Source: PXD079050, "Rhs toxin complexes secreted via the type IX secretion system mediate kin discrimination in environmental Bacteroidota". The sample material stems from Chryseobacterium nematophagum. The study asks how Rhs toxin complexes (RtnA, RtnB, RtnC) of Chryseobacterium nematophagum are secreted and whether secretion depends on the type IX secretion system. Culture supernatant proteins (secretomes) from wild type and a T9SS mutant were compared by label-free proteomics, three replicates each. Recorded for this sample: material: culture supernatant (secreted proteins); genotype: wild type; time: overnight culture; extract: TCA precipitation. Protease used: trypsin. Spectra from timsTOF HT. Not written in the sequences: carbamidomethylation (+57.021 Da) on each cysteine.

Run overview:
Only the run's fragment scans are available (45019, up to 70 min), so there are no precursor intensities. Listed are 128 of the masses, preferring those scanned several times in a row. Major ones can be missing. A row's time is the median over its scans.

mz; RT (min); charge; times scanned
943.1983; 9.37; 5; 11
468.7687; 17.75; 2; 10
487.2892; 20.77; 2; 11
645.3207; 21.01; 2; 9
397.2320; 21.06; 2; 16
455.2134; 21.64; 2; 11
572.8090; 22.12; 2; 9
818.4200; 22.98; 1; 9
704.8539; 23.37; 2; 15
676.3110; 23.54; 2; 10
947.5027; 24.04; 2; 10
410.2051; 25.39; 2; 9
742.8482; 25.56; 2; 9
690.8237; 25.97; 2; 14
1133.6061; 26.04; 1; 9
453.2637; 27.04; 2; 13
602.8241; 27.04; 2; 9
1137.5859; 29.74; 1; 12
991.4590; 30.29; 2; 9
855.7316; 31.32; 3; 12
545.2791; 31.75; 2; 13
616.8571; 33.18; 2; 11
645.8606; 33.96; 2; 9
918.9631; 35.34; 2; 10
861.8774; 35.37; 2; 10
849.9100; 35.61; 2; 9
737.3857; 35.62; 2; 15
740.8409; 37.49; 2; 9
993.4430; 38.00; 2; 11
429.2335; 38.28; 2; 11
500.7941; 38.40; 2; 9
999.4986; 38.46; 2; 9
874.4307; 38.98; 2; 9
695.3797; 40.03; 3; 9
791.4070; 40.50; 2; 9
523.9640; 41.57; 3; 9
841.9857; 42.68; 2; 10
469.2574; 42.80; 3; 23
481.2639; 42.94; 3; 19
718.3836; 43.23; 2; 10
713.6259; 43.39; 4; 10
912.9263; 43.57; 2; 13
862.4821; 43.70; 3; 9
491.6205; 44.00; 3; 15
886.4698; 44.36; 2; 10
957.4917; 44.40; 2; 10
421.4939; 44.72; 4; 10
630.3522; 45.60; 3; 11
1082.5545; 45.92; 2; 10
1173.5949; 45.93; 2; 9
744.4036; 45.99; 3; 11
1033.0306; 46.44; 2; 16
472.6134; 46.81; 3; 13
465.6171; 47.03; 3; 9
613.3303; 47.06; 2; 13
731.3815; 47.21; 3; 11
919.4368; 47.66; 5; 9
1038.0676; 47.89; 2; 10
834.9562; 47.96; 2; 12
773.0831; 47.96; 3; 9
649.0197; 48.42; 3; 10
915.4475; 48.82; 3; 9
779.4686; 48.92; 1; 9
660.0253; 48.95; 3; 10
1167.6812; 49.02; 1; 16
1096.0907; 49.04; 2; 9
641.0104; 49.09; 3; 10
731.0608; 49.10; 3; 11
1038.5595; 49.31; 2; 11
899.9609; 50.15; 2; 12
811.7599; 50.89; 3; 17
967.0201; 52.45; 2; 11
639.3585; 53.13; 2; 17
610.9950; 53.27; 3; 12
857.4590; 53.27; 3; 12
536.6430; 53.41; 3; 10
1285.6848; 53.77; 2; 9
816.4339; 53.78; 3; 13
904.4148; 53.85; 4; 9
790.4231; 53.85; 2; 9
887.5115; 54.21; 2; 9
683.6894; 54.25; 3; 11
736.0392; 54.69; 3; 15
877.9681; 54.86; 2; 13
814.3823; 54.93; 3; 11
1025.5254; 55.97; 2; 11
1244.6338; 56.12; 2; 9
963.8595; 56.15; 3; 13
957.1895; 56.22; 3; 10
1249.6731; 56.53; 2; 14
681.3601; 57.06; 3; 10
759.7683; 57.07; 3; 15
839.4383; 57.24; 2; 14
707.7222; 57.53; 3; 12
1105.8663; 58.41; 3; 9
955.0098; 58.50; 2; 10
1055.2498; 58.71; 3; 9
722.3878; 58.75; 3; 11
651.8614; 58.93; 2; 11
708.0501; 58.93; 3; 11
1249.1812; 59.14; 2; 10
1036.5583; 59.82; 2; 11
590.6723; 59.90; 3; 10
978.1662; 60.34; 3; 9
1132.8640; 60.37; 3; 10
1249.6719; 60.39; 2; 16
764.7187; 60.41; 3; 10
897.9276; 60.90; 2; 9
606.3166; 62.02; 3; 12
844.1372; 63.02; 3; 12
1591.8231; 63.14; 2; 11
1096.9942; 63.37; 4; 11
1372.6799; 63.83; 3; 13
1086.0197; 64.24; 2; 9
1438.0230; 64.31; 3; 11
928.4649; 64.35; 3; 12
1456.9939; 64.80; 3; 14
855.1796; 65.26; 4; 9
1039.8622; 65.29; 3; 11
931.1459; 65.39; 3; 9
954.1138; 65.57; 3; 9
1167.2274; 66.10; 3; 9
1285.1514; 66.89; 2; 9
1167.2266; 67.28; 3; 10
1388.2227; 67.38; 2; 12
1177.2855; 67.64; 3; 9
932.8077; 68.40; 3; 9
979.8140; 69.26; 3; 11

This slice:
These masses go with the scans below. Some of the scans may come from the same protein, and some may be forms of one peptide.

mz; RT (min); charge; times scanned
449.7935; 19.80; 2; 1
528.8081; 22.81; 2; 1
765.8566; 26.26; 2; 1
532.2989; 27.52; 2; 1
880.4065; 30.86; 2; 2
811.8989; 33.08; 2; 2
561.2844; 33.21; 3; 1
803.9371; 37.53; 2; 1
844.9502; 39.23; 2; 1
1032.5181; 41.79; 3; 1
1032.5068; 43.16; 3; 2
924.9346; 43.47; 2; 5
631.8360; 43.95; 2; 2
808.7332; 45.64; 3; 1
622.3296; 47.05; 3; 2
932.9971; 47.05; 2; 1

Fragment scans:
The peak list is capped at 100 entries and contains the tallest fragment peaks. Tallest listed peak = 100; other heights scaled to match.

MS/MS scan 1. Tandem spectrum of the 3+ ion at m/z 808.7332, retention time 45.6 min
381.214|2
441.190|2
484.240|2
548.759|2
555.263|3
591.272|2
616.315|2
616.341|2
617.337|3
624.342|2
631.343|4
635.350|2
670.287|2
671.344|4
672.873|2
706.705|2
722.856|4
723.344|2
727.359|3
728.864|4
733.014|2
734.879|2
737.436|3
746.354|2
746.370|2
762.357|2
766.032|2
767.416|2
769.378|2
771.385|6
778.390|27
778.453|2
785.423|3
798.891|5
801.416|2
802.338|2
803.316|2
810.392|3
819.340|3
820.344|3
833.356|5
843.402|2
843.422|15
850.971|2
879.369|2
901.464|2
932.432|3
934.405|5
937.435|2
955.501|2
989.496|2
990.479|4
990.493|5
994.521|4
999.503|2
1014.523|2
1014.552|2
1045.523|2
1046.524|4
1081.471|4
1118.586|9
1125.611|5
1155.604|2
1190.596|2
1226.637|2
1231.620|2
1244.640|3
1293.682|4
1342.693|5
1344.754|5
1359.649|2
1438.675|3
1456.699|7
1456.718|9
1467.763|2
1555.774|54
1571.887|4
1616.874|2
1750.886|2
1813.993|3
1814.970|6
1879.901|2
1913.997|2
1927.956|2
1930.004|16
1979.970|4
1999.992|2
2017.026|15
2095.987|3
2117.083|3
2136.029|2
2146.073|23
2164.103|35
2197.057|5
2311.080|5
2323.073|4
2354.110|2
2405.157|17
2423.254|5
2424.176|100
What it could be:
1. LNTDTEKVITEVFTYDHENR: 90%
Marked peaks: [(555.263, "y4"), (670.287, "y5 +D"), (833.356, "y6 +Y"), (934.405, "y7 +T"), (1081.471, "y8 +F"), (762.357, "y12++"), (1750.886, "y14 +KV"), (1879.901, "y15 +E"), (2095.987, "y17 +DT"), (2197.057, "y18 +T"), (2311.080, "y19 +N"), (901.464, "b8"), (1014.552, "b9 +I"), (1244.640, "b11 +TE"), (2136.029, "b18"), (1226.637, "b11-H2O"), (2424.176, "p")]

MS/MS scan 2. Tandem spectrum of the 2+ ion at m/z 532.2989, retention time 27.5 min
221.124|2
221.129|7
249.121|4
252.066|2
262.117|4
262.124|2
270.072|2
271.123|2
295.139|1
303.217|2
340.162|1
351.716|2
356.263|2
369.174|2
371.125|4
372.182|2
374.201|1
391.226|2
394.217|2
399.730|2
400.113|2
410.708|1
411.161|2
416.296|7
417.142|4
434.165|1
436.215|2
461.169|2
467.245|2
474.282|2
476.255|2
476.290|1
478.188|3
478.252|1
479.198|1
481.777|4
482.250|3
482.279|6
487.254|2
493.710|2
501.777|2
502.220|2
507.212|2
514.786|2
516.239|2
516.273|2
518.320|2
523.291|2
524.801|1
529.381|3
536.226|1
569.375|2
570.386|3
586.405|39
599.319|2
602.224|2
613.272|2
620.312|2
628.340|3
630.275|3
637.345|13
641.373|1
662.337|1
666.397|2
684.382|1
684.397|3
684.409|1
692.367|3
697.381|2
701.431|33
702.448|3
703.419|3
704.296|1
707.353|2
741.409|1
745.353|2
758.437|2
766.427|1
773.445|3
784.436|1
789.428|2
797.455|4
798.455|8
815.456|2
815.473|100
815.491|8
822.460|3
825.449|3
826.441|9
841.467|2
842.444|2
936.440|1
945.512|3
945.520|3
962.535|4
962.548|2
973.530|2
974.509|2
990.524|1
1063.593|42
What it could be:
1. TFNDGILKR: 99%
Marked peaks: [(303.217, "y2 +KR"), (416.296, "y3 +L"), (529.381, "y4 +I"), (586.405, "y5 +G"), (701.431, "y6 +D"), (815.473, "y7 +N"), (962.548, "y8 +F"), (481.777, "y8++"), (249.121, "b2 +TF"), (478.188, "b4 +ND"), (569.375, "y5-NH3"), (684.409, "y6-NH3"), (797.455, "y7-H2O"), (798.455, "y7-NH3"), (399.730, "y7-NH3++"), (945.512, "y8-NH3"), (461.169, "b4-NH3"), (221.129, "a2"), (523.291, "p-H2O++"), (1063.593, "p"), (262.117, "internal-FN"), (434.165, "internal-FNDG")]

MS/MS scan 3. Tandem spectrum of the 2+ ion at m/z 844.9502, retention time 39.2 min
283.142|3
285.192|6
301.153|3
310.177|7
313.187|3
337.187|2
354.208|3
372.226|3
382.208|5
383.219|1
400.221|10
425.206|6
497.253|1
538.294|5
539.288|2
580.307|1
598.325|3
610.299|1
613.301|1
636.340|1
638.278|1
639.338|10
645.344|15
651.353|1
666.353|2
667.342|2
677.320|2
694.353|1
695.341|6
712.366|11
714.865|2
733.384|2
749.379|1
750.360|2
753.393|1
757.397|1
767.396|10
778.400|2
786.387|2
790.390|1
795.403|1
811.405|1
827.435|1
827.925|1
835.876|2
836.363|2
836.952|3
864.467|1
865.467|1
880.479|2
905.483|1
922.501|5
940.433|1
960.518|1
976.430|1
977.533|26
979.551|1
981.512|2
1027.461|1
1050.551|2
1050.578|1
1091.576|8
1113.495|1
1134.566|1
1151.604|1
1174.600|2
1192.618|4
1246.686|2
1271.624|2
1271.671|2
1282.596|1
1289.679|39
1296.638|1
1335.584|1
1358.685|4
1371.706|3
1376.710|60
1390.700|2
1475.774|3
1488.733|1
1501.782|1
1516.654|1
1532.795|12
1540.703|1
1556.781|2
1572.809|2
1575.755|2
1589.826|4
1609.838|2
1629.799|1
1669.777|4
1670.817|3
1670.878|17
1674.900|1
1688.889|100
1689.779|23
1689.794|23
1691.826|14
What it could be:
1. VGGVSPTNPIQTIDYK: 99%
Marked peaks: [(310.177, "y2 +YK"), (425.206, "y3 +D"), (538.294, "y4 +I"), (639.338, "y5 +T"), (767.396, "y6 +Q"), (880.479, "y7 +I"), (977.533, "y8 +P"), (1091.576, "y9 +N"), (1192.618, "y10 +T"), (1289.679, "y11 +P"), (645.344, "y11++"), (1376.710, "y12 +S"), (1475.774, "y13 +V"), (1532.795, "y14 +G"), (1589.826, "y15 +G"), (795.403, "y15++"), (313.187, "b4"), (400.221, "b5 +S"), (598.325, "b7 +PT"), (712.366, "b8 +N"), (922.501, "b10 +PI"), (1050.551, "b11 +Q"), (1151.604, "b12 +T"), (749.379, "y6-H2O"), (750.360, "y6-NH3"), (960.518, "y8-NH3"), (1174.600, "y10-H2O"), (1271.671, "y11-H2O"), (636.340, "y11-H2O++"), (1358.685, "y12-H2O"), (1572.809, "y15-NH3"), (382.208, "b5-H2O"), (580.307, "b7-H2O"), (694.353, "b8-H2O"), (695.341, "b8-NH3"), (905.483, "b10-NH3"), (1134.566, "b12-NH3"), (1246.686, "b13-H2O"), (285.192, "a4"), (372.226, "a5"), (1688.889, "p"), (301.153, "internal-GGVS")]

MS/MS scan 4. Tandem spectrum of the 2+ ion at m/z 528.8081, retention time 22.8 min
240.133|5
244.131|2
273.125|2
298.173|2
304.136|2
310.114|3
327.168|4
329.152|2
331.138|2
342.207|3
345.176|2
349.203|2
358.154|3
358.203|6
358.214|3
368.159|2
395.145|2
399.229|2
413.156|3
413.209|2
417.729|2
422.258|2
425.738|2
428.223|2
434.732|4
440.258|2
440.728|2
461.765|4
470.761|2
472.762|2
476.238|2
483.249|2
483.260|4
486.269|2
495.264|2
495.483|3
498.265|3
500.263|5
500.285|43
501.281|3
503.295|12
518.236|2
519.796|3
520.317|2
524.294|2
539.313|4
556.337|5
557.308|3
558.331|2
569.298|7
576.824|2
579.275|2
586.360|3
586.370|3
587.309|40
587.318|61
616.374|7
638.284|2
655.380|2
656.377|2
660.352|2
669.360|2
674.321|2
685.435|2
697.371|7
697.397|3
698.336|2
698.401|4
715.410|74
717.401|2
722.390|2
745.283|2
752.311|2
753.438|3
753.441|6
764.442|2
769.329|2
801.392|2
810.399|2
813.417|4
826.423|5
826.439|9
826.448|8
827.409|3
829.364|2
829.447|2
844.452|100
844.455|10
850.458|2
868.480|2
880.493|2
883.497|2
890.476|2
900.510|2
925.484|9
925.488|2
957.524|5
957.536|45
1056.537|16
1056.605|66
What it could be:
1. VLEKSPLDR: 99%
Marked peaks: [(500.285, "y4"), (587.318, "y5 +S"), (715.410, "y6 +K"), (358.203, "y6++"), (844.452, "y7 +E"), (957.536, "y8 +L"), (342.207, "b3 +VLE"), (273.125, "y2-NH3"), (483.260, "y4-NH3"), (569.298, "y5-H2O"), (697.397, "y6-H2O"), (349.203, "y6-H2O++"), (826.439, "y7-H2O"), (470.761, "y8-NH3++"), (539.313, "b5-H2O"), (519.796, "p-H2O++"), (1056.605, "p"), (327.168, "internal-EKS-H2O"), (345.176, "internal-EKS")]

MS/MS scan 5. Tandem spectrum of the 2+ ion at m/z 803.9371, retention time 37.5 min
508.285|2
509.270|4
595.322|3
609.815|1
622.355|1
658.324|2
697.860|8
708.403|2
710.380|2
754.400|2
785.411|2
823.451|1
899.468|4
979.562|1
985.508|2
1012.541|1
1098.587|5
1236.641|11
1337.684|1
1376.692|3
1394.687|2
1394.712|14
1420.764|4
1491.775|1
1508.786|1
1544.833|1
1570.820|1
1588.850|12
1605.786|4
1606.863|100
What it could be:
1. VIGTHSINYLGGFTK: 99%
Marked peaks: [(509.270, "y5"), (622.355, "y6 +L"), (785.411, "y7 +Y"), (899.468, "y8 +N"), (1012.541, "y9 +I"), (1236.641, "y11 +HS"), (1337.684, "y12 +T"), (1394.712, "y13 +G"), (697.860, "y13++"), (754.400, "y14++ +I"), (508.285, "b5"), (595.322, "b6 +S"), (708.403, "b7 +I"), (985.508, "b9 +NY"), (1098.587, "b10 +L"), (609.815, "y11-H2O++"), (1376.692, "y13-H2O"), (1606.863, "p")]

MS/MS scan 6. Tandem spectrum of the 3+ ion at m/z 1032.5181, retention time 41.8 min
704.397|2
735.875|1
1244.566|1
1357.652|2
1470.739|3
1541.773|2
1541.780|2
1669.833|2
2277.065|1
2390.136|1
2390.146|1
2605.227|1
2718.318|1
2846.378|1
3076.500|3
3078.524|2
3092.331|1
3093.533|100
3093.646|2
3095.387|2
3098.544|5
What it could be:
1. (pyro)-QTHKVDGNPEEILVQNSYNELSQLQTK: 60%
2. something unlisted: 40%
Marked peaks: [(704.397, "y6")]

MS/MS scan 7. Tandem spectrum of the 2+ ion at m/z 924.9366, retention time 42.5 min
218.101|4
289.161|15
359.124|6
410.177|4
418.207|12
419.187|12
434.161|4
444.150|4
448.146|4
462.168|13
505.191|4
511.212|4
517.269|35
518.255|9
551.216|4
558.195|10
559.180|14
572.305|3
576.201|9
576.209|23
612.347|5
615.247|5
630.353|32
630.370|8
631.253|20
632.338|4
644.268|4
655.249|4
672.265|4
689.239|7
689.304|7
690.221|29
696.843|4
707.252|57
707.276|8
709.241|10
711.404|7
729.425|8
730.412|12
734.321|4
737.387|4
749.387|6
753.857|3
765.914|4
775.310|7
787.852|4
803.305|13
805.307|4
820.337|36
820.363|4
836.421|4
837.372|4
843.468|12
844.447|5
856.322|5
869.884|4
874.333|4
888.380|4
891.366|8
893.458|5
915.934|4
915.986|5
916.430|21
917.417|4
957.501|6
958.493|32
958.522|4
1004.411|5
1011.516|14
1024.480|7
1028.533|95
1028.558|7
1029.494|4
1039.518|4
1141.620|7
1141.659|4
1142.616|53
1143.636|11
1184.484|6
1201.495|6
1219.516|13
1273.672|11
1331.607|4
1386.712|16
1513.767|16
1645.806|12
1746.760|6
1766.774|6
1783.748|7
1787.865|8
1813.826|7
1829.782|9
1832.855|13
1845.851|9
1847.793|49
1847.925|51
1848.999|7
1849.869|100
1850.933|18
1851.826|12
What it could be:
1. SDMQNMIANNVIVENR with an M+1 precursor: 90%
Marked peaks: [(289.161, "y2 +NR"), (418.207, "y3 +E"), (517.269, "y4 +V"), (630.353, "y5 +I"), (729.425, "y6 +V"), (843.468, "y7 +N"), (957.501, "y8 +N"), (1028.558, "y9 +A"), (1141.620, "y10 +I"), (1386.712, "y12 +NM"), (1645.806, "y14 +MQ"), (462.168, "b4"), (576.209, "b5 +N"), (707.252, "b6 +M"), (820.337, "b7 +I"), (891.366, "b8 +A"), (1331.607, "b12"), (612.347, "y5-H2O"), (711.404, "y6-H2O"), (1011.516, "y9-NH3"), (749.387, "y13-NH3++"), (444.150, "b4-H2O"), (558.195, "b5-H2O"), (559.180, "b5-NH3"), (689.239, "b6-H2O"), (690.221, "b6-NH3"), (803.305, "b7-NH3"), (874.333, "b8-NH3"), (1201.495, "b11-NH3"), (915.934, "p-NH3++"), (505.191, "internal-MQNM"), (916.430, "p-NH3++ 13C"), (1142.616, "y10 13C")]

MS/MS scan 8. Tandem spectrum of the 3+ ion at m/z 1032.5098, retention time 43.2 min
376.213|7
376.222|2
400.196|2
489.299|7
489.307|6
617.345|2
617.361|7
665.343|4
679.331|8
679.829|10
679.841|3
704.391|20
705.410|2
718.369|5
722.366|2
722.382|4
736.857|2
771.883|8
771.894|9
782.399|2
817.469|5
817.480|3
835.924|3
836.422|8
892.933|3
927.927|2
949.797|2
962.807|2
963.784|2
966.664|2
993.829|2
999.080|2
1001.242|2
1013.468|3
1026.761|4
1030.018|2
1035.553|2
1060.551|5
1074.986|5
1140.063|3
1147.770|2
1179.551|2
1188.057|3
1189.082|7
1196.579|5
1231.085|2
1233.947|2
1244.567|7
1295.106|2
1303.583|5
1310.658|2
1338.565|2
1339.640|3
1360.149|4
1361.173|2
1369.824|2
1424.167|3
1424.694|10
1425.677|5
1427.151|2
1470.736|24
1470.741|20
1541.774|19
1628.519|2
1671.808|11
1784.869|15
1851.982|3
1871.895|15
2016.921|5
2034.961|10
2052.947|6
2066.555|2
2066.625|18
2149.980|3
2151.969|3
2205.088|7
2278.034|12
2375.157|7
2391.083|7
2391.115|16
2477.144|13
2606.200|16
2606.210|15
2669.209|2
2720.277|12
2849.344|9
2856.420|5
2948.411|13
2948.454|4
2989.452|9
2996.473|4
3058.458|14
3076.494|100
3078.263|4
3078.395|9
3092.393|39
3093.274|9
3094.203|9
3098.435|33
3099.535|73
What it could be:
1. (pyro)-QTHKVDGNPEEILVQNSYNELSQLQTK: 90%
Marked peaks: [(376.222, "y3 +QTK"), (489.307, "y4 +L"), (617.361, "y5 +Q"), (704.391, "y6 +S"), (817.480, "y7 +L"), (1060.551, "y9 +NE"), (1310.658, "y11 +SY"), (1424.694, "y12 +N"), (1671.808, "b15"), (836.422, "b15++"), (2149.980, "b19"), (1196.579, "b21++ +EL"), (2720.277, "b24 +SQL"), (2375.157, "b21-NH3"), (1188.057, "b21-NH3++"), (1231.085, "b22-H2O++"), (1295.106, "b23-H2O++")]

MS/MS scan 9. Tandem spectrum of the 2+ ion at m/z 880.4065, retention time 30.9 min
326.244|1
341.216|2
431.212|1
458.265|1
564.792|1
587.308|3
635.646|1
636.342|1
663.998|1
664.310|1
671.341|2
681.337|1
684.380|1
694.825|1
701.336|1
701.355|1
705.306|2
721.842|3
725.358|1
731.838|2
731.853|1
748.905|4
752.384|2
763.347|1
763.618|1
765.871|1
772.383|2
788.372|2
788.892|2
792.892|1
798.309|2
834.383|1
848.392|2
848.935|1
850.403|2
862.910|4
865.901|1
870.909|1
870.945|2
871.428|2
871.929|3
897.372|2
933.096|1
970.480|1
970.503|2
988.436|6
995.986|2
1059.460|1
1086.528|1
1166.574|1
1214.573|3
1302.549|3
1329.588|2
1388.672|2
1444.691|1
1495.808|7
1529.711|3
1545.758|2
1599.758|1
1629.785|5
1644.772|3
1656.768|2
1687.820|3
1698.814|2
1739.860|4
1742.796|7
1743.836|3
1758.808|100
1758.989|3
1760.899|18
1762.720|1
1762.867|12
What it could be:
1. N(deam)TTIDEDGNKTFEFK: 65%
2. something unlisted: 35%
Marked peaks: [(671.341, "y5"), (970.503, "y8 +GNK"), (1214.573, "y10 +ED"), (1329.588, "y11 +D"), (721.842, "y12++ +I"), (1644.772, "y14 +TT"), (431.212, "b4")]

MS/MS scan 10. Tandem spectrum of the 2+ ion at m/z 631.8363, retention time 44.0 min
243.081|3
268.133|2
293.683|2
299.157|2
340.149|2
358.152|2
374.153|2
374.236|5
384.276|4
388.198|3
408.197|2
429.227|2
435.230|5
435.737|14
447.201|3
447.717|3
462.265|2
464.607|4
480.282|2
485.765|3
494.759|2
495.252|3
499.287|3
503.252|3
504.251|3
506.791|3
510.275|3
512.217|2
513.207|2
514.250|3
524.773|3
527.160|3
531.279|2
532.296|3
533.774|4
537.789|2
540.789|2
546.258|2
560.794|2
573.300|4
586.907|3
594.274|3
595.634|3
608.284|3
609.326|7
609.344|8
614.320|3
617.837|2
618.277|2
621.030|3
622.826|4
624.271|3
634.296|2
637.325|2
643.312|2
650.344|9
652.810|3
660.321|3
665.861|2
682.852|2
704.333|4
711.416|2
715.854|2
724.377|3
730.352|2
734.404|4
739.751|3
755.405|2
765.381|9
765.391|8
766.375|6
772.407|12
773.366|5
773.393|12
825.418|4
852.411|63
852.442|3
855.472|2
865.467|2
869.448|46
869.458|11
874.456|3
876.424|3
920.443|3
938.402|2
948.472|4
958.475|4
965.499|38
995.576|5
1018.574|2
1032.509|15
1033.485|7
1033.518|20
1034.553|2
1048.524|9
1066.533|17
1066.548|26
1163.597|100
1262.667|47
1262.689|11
What it could be:
1. VPTISDFENLK: 99%
Marked peaks: [(374.236, "y3 +NLK"), (650.344, "y5 +FE"), (765.381, "y6 +D"), (852.411, "y7 +S"), (965.499, "y8 +I"), (1066.548, "y9 +T"), (533.774, "y9++"), (1163.597, "y10 +P"), (948.472, "y8-NH3"), (1048.524, "y9-H2O"), (524.773, "y9-H2O++"), (573.300, "y10-H2O++"), (480.282, "b5-H2O"), (622.826, "p-H2O++"), (1262.667, "p"), (514.250, "internal-PTISD")]

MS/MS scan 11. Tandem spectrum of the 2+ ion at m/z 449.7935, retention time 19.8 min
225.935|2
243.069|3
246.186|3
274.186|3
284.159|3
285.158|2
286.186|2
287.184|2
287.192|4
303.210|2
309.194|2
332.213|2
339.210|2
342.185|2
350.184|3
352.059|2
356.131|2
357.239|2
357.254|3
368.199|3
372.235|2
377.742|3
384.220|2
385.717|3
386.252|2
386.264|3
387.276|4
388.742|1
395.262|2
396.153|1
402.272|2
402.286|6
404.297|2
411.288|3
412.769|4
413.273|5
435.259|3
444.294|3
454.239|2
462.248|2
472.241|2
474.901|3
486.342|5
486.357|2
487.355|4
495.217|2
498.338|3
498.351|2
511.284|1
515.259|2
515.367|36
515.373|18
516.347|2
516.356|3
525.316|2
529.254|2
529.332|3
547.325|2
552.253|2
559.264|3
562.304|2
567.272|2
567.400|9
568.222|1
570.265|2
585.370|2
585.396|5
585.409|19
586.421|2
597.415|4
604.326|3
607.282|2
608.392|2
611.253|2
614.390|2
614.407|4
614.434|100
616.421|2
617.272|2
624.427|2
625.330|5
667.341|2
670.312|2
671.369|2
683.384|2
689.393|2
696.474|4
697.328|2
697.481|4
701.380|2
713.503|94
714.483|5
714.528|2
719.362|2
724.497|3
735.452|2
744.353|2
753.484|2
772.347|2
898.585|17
What it could be:
1. GQVVLVRK: 99%
Marked peaks: [(303.210, "y2 +RK"), (402.286, "y3 +V"), (515.367, "y4 +L"), (614.434, "y5 +V"), (713.503, "y6 +V"), (357.254, "y6++"), (285.158, "b3 +GQV"), (384.220, "b4 +V"), (286.186, "y2-NH3"), (498.338, "y4-NH3"), (597.415, "y5-NH3"), (696.474, "y6-NH3"), (412.769, "y7-NH3++"), (735.452, "b7-NH3"), (898.585, "p")]

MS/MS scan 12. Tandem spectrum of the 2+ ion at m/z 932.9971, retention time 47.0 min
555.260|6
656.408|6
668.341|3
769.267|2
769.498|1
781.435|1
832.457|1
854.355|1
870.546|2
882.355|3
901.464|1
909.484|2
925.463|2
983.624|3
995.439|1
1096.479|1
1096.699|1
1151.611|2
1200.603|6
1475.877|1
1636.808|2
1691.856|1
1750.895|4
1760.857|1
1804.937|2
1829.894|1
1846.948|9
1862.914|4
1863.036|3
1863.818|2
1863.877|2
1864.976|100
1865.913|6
What it could be:
1. CNDNQHILTLPLTGLR: 90%
Marked peaks: [(656.408, "y6"), (769.498, "y7 +L"), (870.546, "y8 +T"), (983.624, "y9 +L"), (1096.699, "y10 +I"), (1475.877, "y13 +NQH"), (769.267, "b6"), (882.355, "b7 +I"), (995.439, "b8 +L"), (1096.479, "b9 +T"), (854.355, "a7"), (1864.976, "p")]
Further peaks fit a co-eluting peptide: NLNQNEEIQLIYNMK, charge 2, m/z 932.47; its peaks: y4 555.260, y5 668.341, y7 909.484, y9 1151.611, y13 1636.808

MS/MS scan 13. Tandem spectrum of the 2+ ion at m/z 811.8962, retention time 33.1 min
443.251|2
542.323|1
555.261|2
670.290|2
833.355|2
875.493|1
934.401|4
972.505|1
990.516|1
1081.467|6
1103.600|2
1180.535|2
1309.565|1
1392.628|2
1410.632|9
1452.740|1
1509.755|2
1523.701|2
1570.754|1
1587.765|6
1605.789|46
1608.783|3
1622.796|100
Compared with scan 1, this peptide measures about 801.40 Da lighter. The peaks in common include scan 1's y4, y5, y6, y7 and y8. Shifted by that mass: that scan's b11 to 443.251 (b4 here).
What it could be:
1. VITEVFTYDHENR: 99%
Marked peaks: [(555.261, "y4"), (670.290, "y5 +D"), (833.355, "y6 +Y"), (934.401, "y7 +T"), (1081.467, "y8 +F"), (1180.535, "y9 +V"), (1309.565, "y10 +E"), (1410.632, "y11 +T"), (1523.701, "y12 +I"), (443.251, "b4"), (542.323, "b5 +V"), (1392.628, "y11-H2O")]
Further peaks fit a co-eluting peptide: NGSFDIDDRISLGSK, charge 2, m/z 812.40; its peaks: y8 875.493, y9 990.516, y10 1103.600, y13 1452.740, y14 1509.755

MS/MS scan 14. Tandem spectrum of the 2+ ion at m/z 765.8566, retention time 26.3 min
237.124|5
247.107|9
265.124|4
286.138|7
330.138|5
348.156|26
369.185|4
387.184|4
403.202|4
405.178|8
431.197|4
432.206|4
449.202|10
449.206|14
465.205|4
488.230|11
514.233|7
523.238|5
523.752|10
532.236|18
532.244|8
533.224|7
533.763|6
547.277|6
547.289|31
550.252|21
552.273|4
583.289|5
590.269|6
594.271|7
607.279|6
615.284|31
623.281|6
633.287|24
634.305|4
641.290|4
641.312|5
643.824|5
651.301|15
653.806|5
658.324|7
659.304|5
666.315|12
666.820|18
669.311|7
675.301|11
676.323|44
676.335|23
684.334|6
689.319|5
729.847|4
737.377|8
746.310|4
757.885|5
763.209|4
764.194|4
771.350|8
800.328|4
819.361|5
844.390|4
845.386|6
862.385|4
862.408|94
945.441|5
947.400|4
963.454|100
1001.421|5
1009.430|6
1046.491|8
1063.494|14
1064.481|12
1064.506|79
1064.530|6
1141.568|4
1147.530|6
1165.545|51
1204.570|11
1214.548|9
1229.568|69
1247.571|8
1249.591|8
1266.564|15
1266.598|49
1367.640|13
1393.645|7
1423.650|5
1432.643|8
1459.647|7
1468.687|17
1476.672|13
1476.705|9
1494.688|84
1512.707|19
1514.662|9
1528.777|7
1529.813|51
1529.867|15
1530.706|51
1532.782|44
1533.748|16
What it could be:
1. YTTTTTWENNATK: 99%
Marked peaks: [(547.289, "y5"), (676.323, "y6 +E"), (862.408, "y7 +W"), (963.454, "y8 +T"), (1064.506, "y9 +T"), (1165.545, "y10 +T"), (583.289, "y10++"), (1266.598, "y11 +T"), (1367.640, "y12 +T"), (684.334, "y12++"), (669.311, "b6"), (658.324, "y6-H2O"), (659.304, "y6-NH3"), (844.390, "y7-H2O"), (845.386, "y7-NH3"), (945.441, "y8-H2O"), (1046.491, "y9-H2O"), (523.752, "y9-H2O++"), (1147.530, "y10-H2O"), (1249.591, "y11-NH3"), (247.107, "b2-H2O"), (348.156, "b3-H2O"), (449.202, "b4-H2O"), (550.252, "b5-H2O"), (651.301, "b6-H2O"), (237.124, "a2"), (641.312, "a6"), (1530.706, "p")]

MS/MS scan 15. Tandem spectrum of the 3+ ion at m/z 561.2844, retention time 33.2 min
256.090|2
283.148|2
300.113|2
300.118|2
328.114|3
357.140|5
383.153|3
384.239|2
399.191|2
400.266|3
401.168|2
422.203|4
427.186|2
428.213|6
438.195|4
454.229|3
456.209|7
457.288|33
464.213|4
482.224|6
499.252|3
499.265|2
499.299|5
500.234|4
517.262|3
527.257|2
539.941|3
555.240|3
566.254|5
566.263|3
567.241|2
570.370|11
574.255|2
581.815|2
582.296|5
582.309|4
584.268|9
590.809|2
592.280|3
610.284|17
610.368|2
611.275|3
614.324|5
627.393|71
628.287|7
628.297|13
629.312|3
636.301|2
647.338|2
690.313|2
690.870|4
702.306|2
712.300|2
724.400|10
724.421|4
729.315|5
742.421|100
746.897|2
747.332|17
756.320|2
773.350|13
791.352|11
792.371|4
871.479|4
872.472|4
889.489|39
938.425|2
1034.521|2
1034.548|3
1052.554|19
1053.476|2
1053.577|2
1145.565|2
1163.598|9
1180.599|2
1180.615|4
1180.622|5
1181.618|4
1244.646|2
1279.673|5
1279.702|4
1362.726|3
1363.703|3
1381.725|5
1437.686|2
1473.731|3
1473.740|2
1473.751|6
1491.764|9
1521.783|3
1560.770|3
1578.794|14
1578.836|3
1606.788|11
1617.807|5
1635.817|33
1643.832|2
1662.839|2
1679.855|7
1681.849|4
What it could be:
1. TAETVQYFDGLGRPK: 90%
Marked peaks: [(400.266, "y3 +RPK"), (457.288, "y4 +G"), (570.370, "y5 +L"), (627.393, "y6 +G"), (742.421, "y7 +D"), (889.489, "y8 +F"), (1052.554, "y9 +Y"), (1180.615, "y10 +Q"), (590.809, "y10++"), (1279.673, "y11 +V"), (690.870, "y12++ +T"), (610.368, "y6-NH3"), (724.400, "y7-H2O"), (871.479, "y8-H2O"), (872.472, "y8-NH3"), (1034.548, "y9-H2O"), (1163.598, "y10-NH3"), (582.296, "y10-NH3++"), (1362.726, "y12-H2O"), (1363.703, "y12-NH3"), (1491.764, "y13-H2O"), (1681.849, "p"), (1181.618, "y10 13C")]

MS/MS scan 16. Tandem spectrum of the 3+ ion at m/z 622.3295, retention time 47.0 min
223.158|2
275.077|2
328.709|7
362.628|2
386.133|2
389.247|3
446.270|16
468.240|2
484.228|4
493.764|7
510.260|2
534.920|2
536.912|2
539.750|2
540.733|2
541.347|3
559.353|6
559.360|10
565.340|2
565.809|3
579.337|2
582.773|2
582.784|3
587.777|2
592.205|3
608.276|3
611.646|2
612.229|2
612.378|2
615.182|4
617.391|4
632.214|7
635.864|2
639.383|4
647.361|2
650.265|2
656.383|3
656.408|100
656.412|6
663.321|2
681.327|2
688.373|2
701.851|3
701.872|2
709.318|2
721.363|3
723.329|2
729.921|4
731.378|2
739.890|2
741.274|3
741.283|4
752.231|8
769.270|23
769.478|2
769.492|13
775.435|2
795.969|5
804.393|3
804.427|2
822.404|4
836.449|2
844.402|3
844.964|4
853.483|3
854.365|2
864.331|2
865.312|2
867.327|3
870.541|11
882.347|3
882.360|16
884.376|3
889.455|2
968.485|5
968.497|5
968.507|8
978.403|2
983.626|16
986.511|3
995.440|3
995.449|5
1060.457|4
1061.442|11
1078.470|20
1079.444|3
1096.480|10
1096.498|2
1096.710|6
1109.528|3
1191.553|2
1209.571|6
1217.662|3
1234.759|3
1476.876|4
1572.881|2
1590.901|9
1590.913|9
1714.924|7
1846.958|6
Same neutral mass as scan 12, in a different charge state and at about the same time. The peaks in common include that scan's b7, b8, b9, y6, y7, y8, y9 and y10.
What it could be:
1. CNDNQHILTLPLTGLR: 99%
Marked peaks: [(446.270, "y4"), (559.353, "y5 +L"), (656.408, "y6 +P"), (328.709, "y6++"), (769.492, "y7 +L"), (870.541, "y8 +T"), (983.626, "y9 +L"), (1096.710, "y10 +I"), (617.391, "y11++ +H"), (1590.901, "y14 +DNQ"), (275.077, "b2 +CN"), (632.214, "b5 +DNQ"), (769.270, "b6 +H"), (882.347, "b7 +I"), (995.440, "b8 +L"), (1096.480, "b9 +T"), (1209.571, "b10 +L"), (541.347, "y5-H2O"), (639.383, "y6-NH3"), (729.921, "y13-NH3++"), (1572.881, "y14-H2O"), (615.182, "b5-NH3"), (752.231, "b6-NH3"), (864.331, "b7-H2O"), (978.403, "b8-NH3"), (1078.470, "b9-H2O"), (1079.444, "b9-NH3"), (1191.553, "b10-H2O"), (701.851, "b12-NH3++"), (741.274, "a6")]

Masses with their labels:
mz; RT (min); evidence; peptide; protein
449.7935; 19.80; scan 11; GQVVLVRK; a variant or close relative of RHS repeat-associated core domain-containing protein (A0A3M7L9P9)
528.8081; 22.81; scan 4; VLEKSPLDR; a variant or close relative of RHS repeat-associated core domain-containing protein (A0A3M7L9P9)
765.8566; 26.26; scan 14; YTTTTTWENNATK; a variant or close relative of RHS repeat-associated core domain-containing protein (A0A3M7L9P9)
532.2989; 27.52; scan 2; TFNDGILKR; a variant or close relative of RHS repeat-associated core domain-containing protein (A0A3M7L9P9)
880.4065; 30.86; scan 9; N(deam)TTIDEDGNKTFEFK (uncertain); a variant or close relative of RHS repeat-associated core domain-containing protein (A0A3M7L9P9), if the peptide is right
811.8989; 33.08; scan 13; VITEVFTYDHENR; a variant or close relative of RHS repeat-associated core domain-containing protein (A0A3M7L9P9)
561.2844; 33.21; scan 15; TAETVQYFDGLGRPK; a variant or close relative of RHS repeat-associated core domain-containing protein (A0A3M7L9P9)
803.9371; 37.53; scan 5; VIGTHSINYLGGFTK; a variant or close relative of RHS repeat-associated core domain-containing protein (A0A3M7L9P9)
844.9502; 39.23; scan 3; VGGVSPTNPIQTIDYK; a variant or close relative of RHS repeat-associated core domain-containing protein (A0A3M7L9P9)
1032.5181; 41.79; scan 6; (pyro)-QTHKVDGNPEEILVQNSYNELSQLQTK (uncertain); a variant or close relative of RHS repeat-associated core domain-containing protein (A0A3M7L9P9), if the peptide is right
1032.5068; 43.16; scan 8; (pyro)-QTHKVDGNPEEILVQNSYNELSQLQTK; a variant or close relative of RHS repeat-associated core domain-containing protein (A0A3M7L9P9)
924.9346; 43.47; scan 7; SDMQNMIANNVIVENR with an M+1 precursor; RHS repeat-associated core domain-containing protein (A0A3M7L9P9)
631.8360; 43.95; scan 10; VPTISDFENLK; Fibrobacter succinogenes major paralogous domain-containing protein (A0A3M7LB51)
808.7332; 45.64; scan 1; LNTDTEKVITEVFTYDHENR; a variant or close relative of RHS repeat-associated core domain-containing protein (A0A3M7L9P9)
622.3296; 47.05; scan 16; CNDNQHILTLPLTGLR; Fibrobacter succinogenes major paralogous domain-containing protein (A0A3M7LB51)
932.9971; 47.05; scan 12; CNDNQHILTLPLTGLR; Fibrobacter succinogenes major paralogous domain-containing protein (A0A3M7LB51)

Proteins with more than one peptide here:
- Scans 1, 2, 3, 4, 5, 7, 8, 11, 13, 14 and 15: 11 peptides of RHS repeat-associated core domain-containing protein (D1632_15395, A0A3M7L9P9) or of its close relatives. Scans 6 and 9 may belong here too.
- Scans 10, 12 and 16: 2 peptides of Fibrobacter succinogenes major paralogous domain-containing protein (D1632_06105, A0A3M7LB51). These scans cover residues 453-463 and 490-505 of its 572 residues.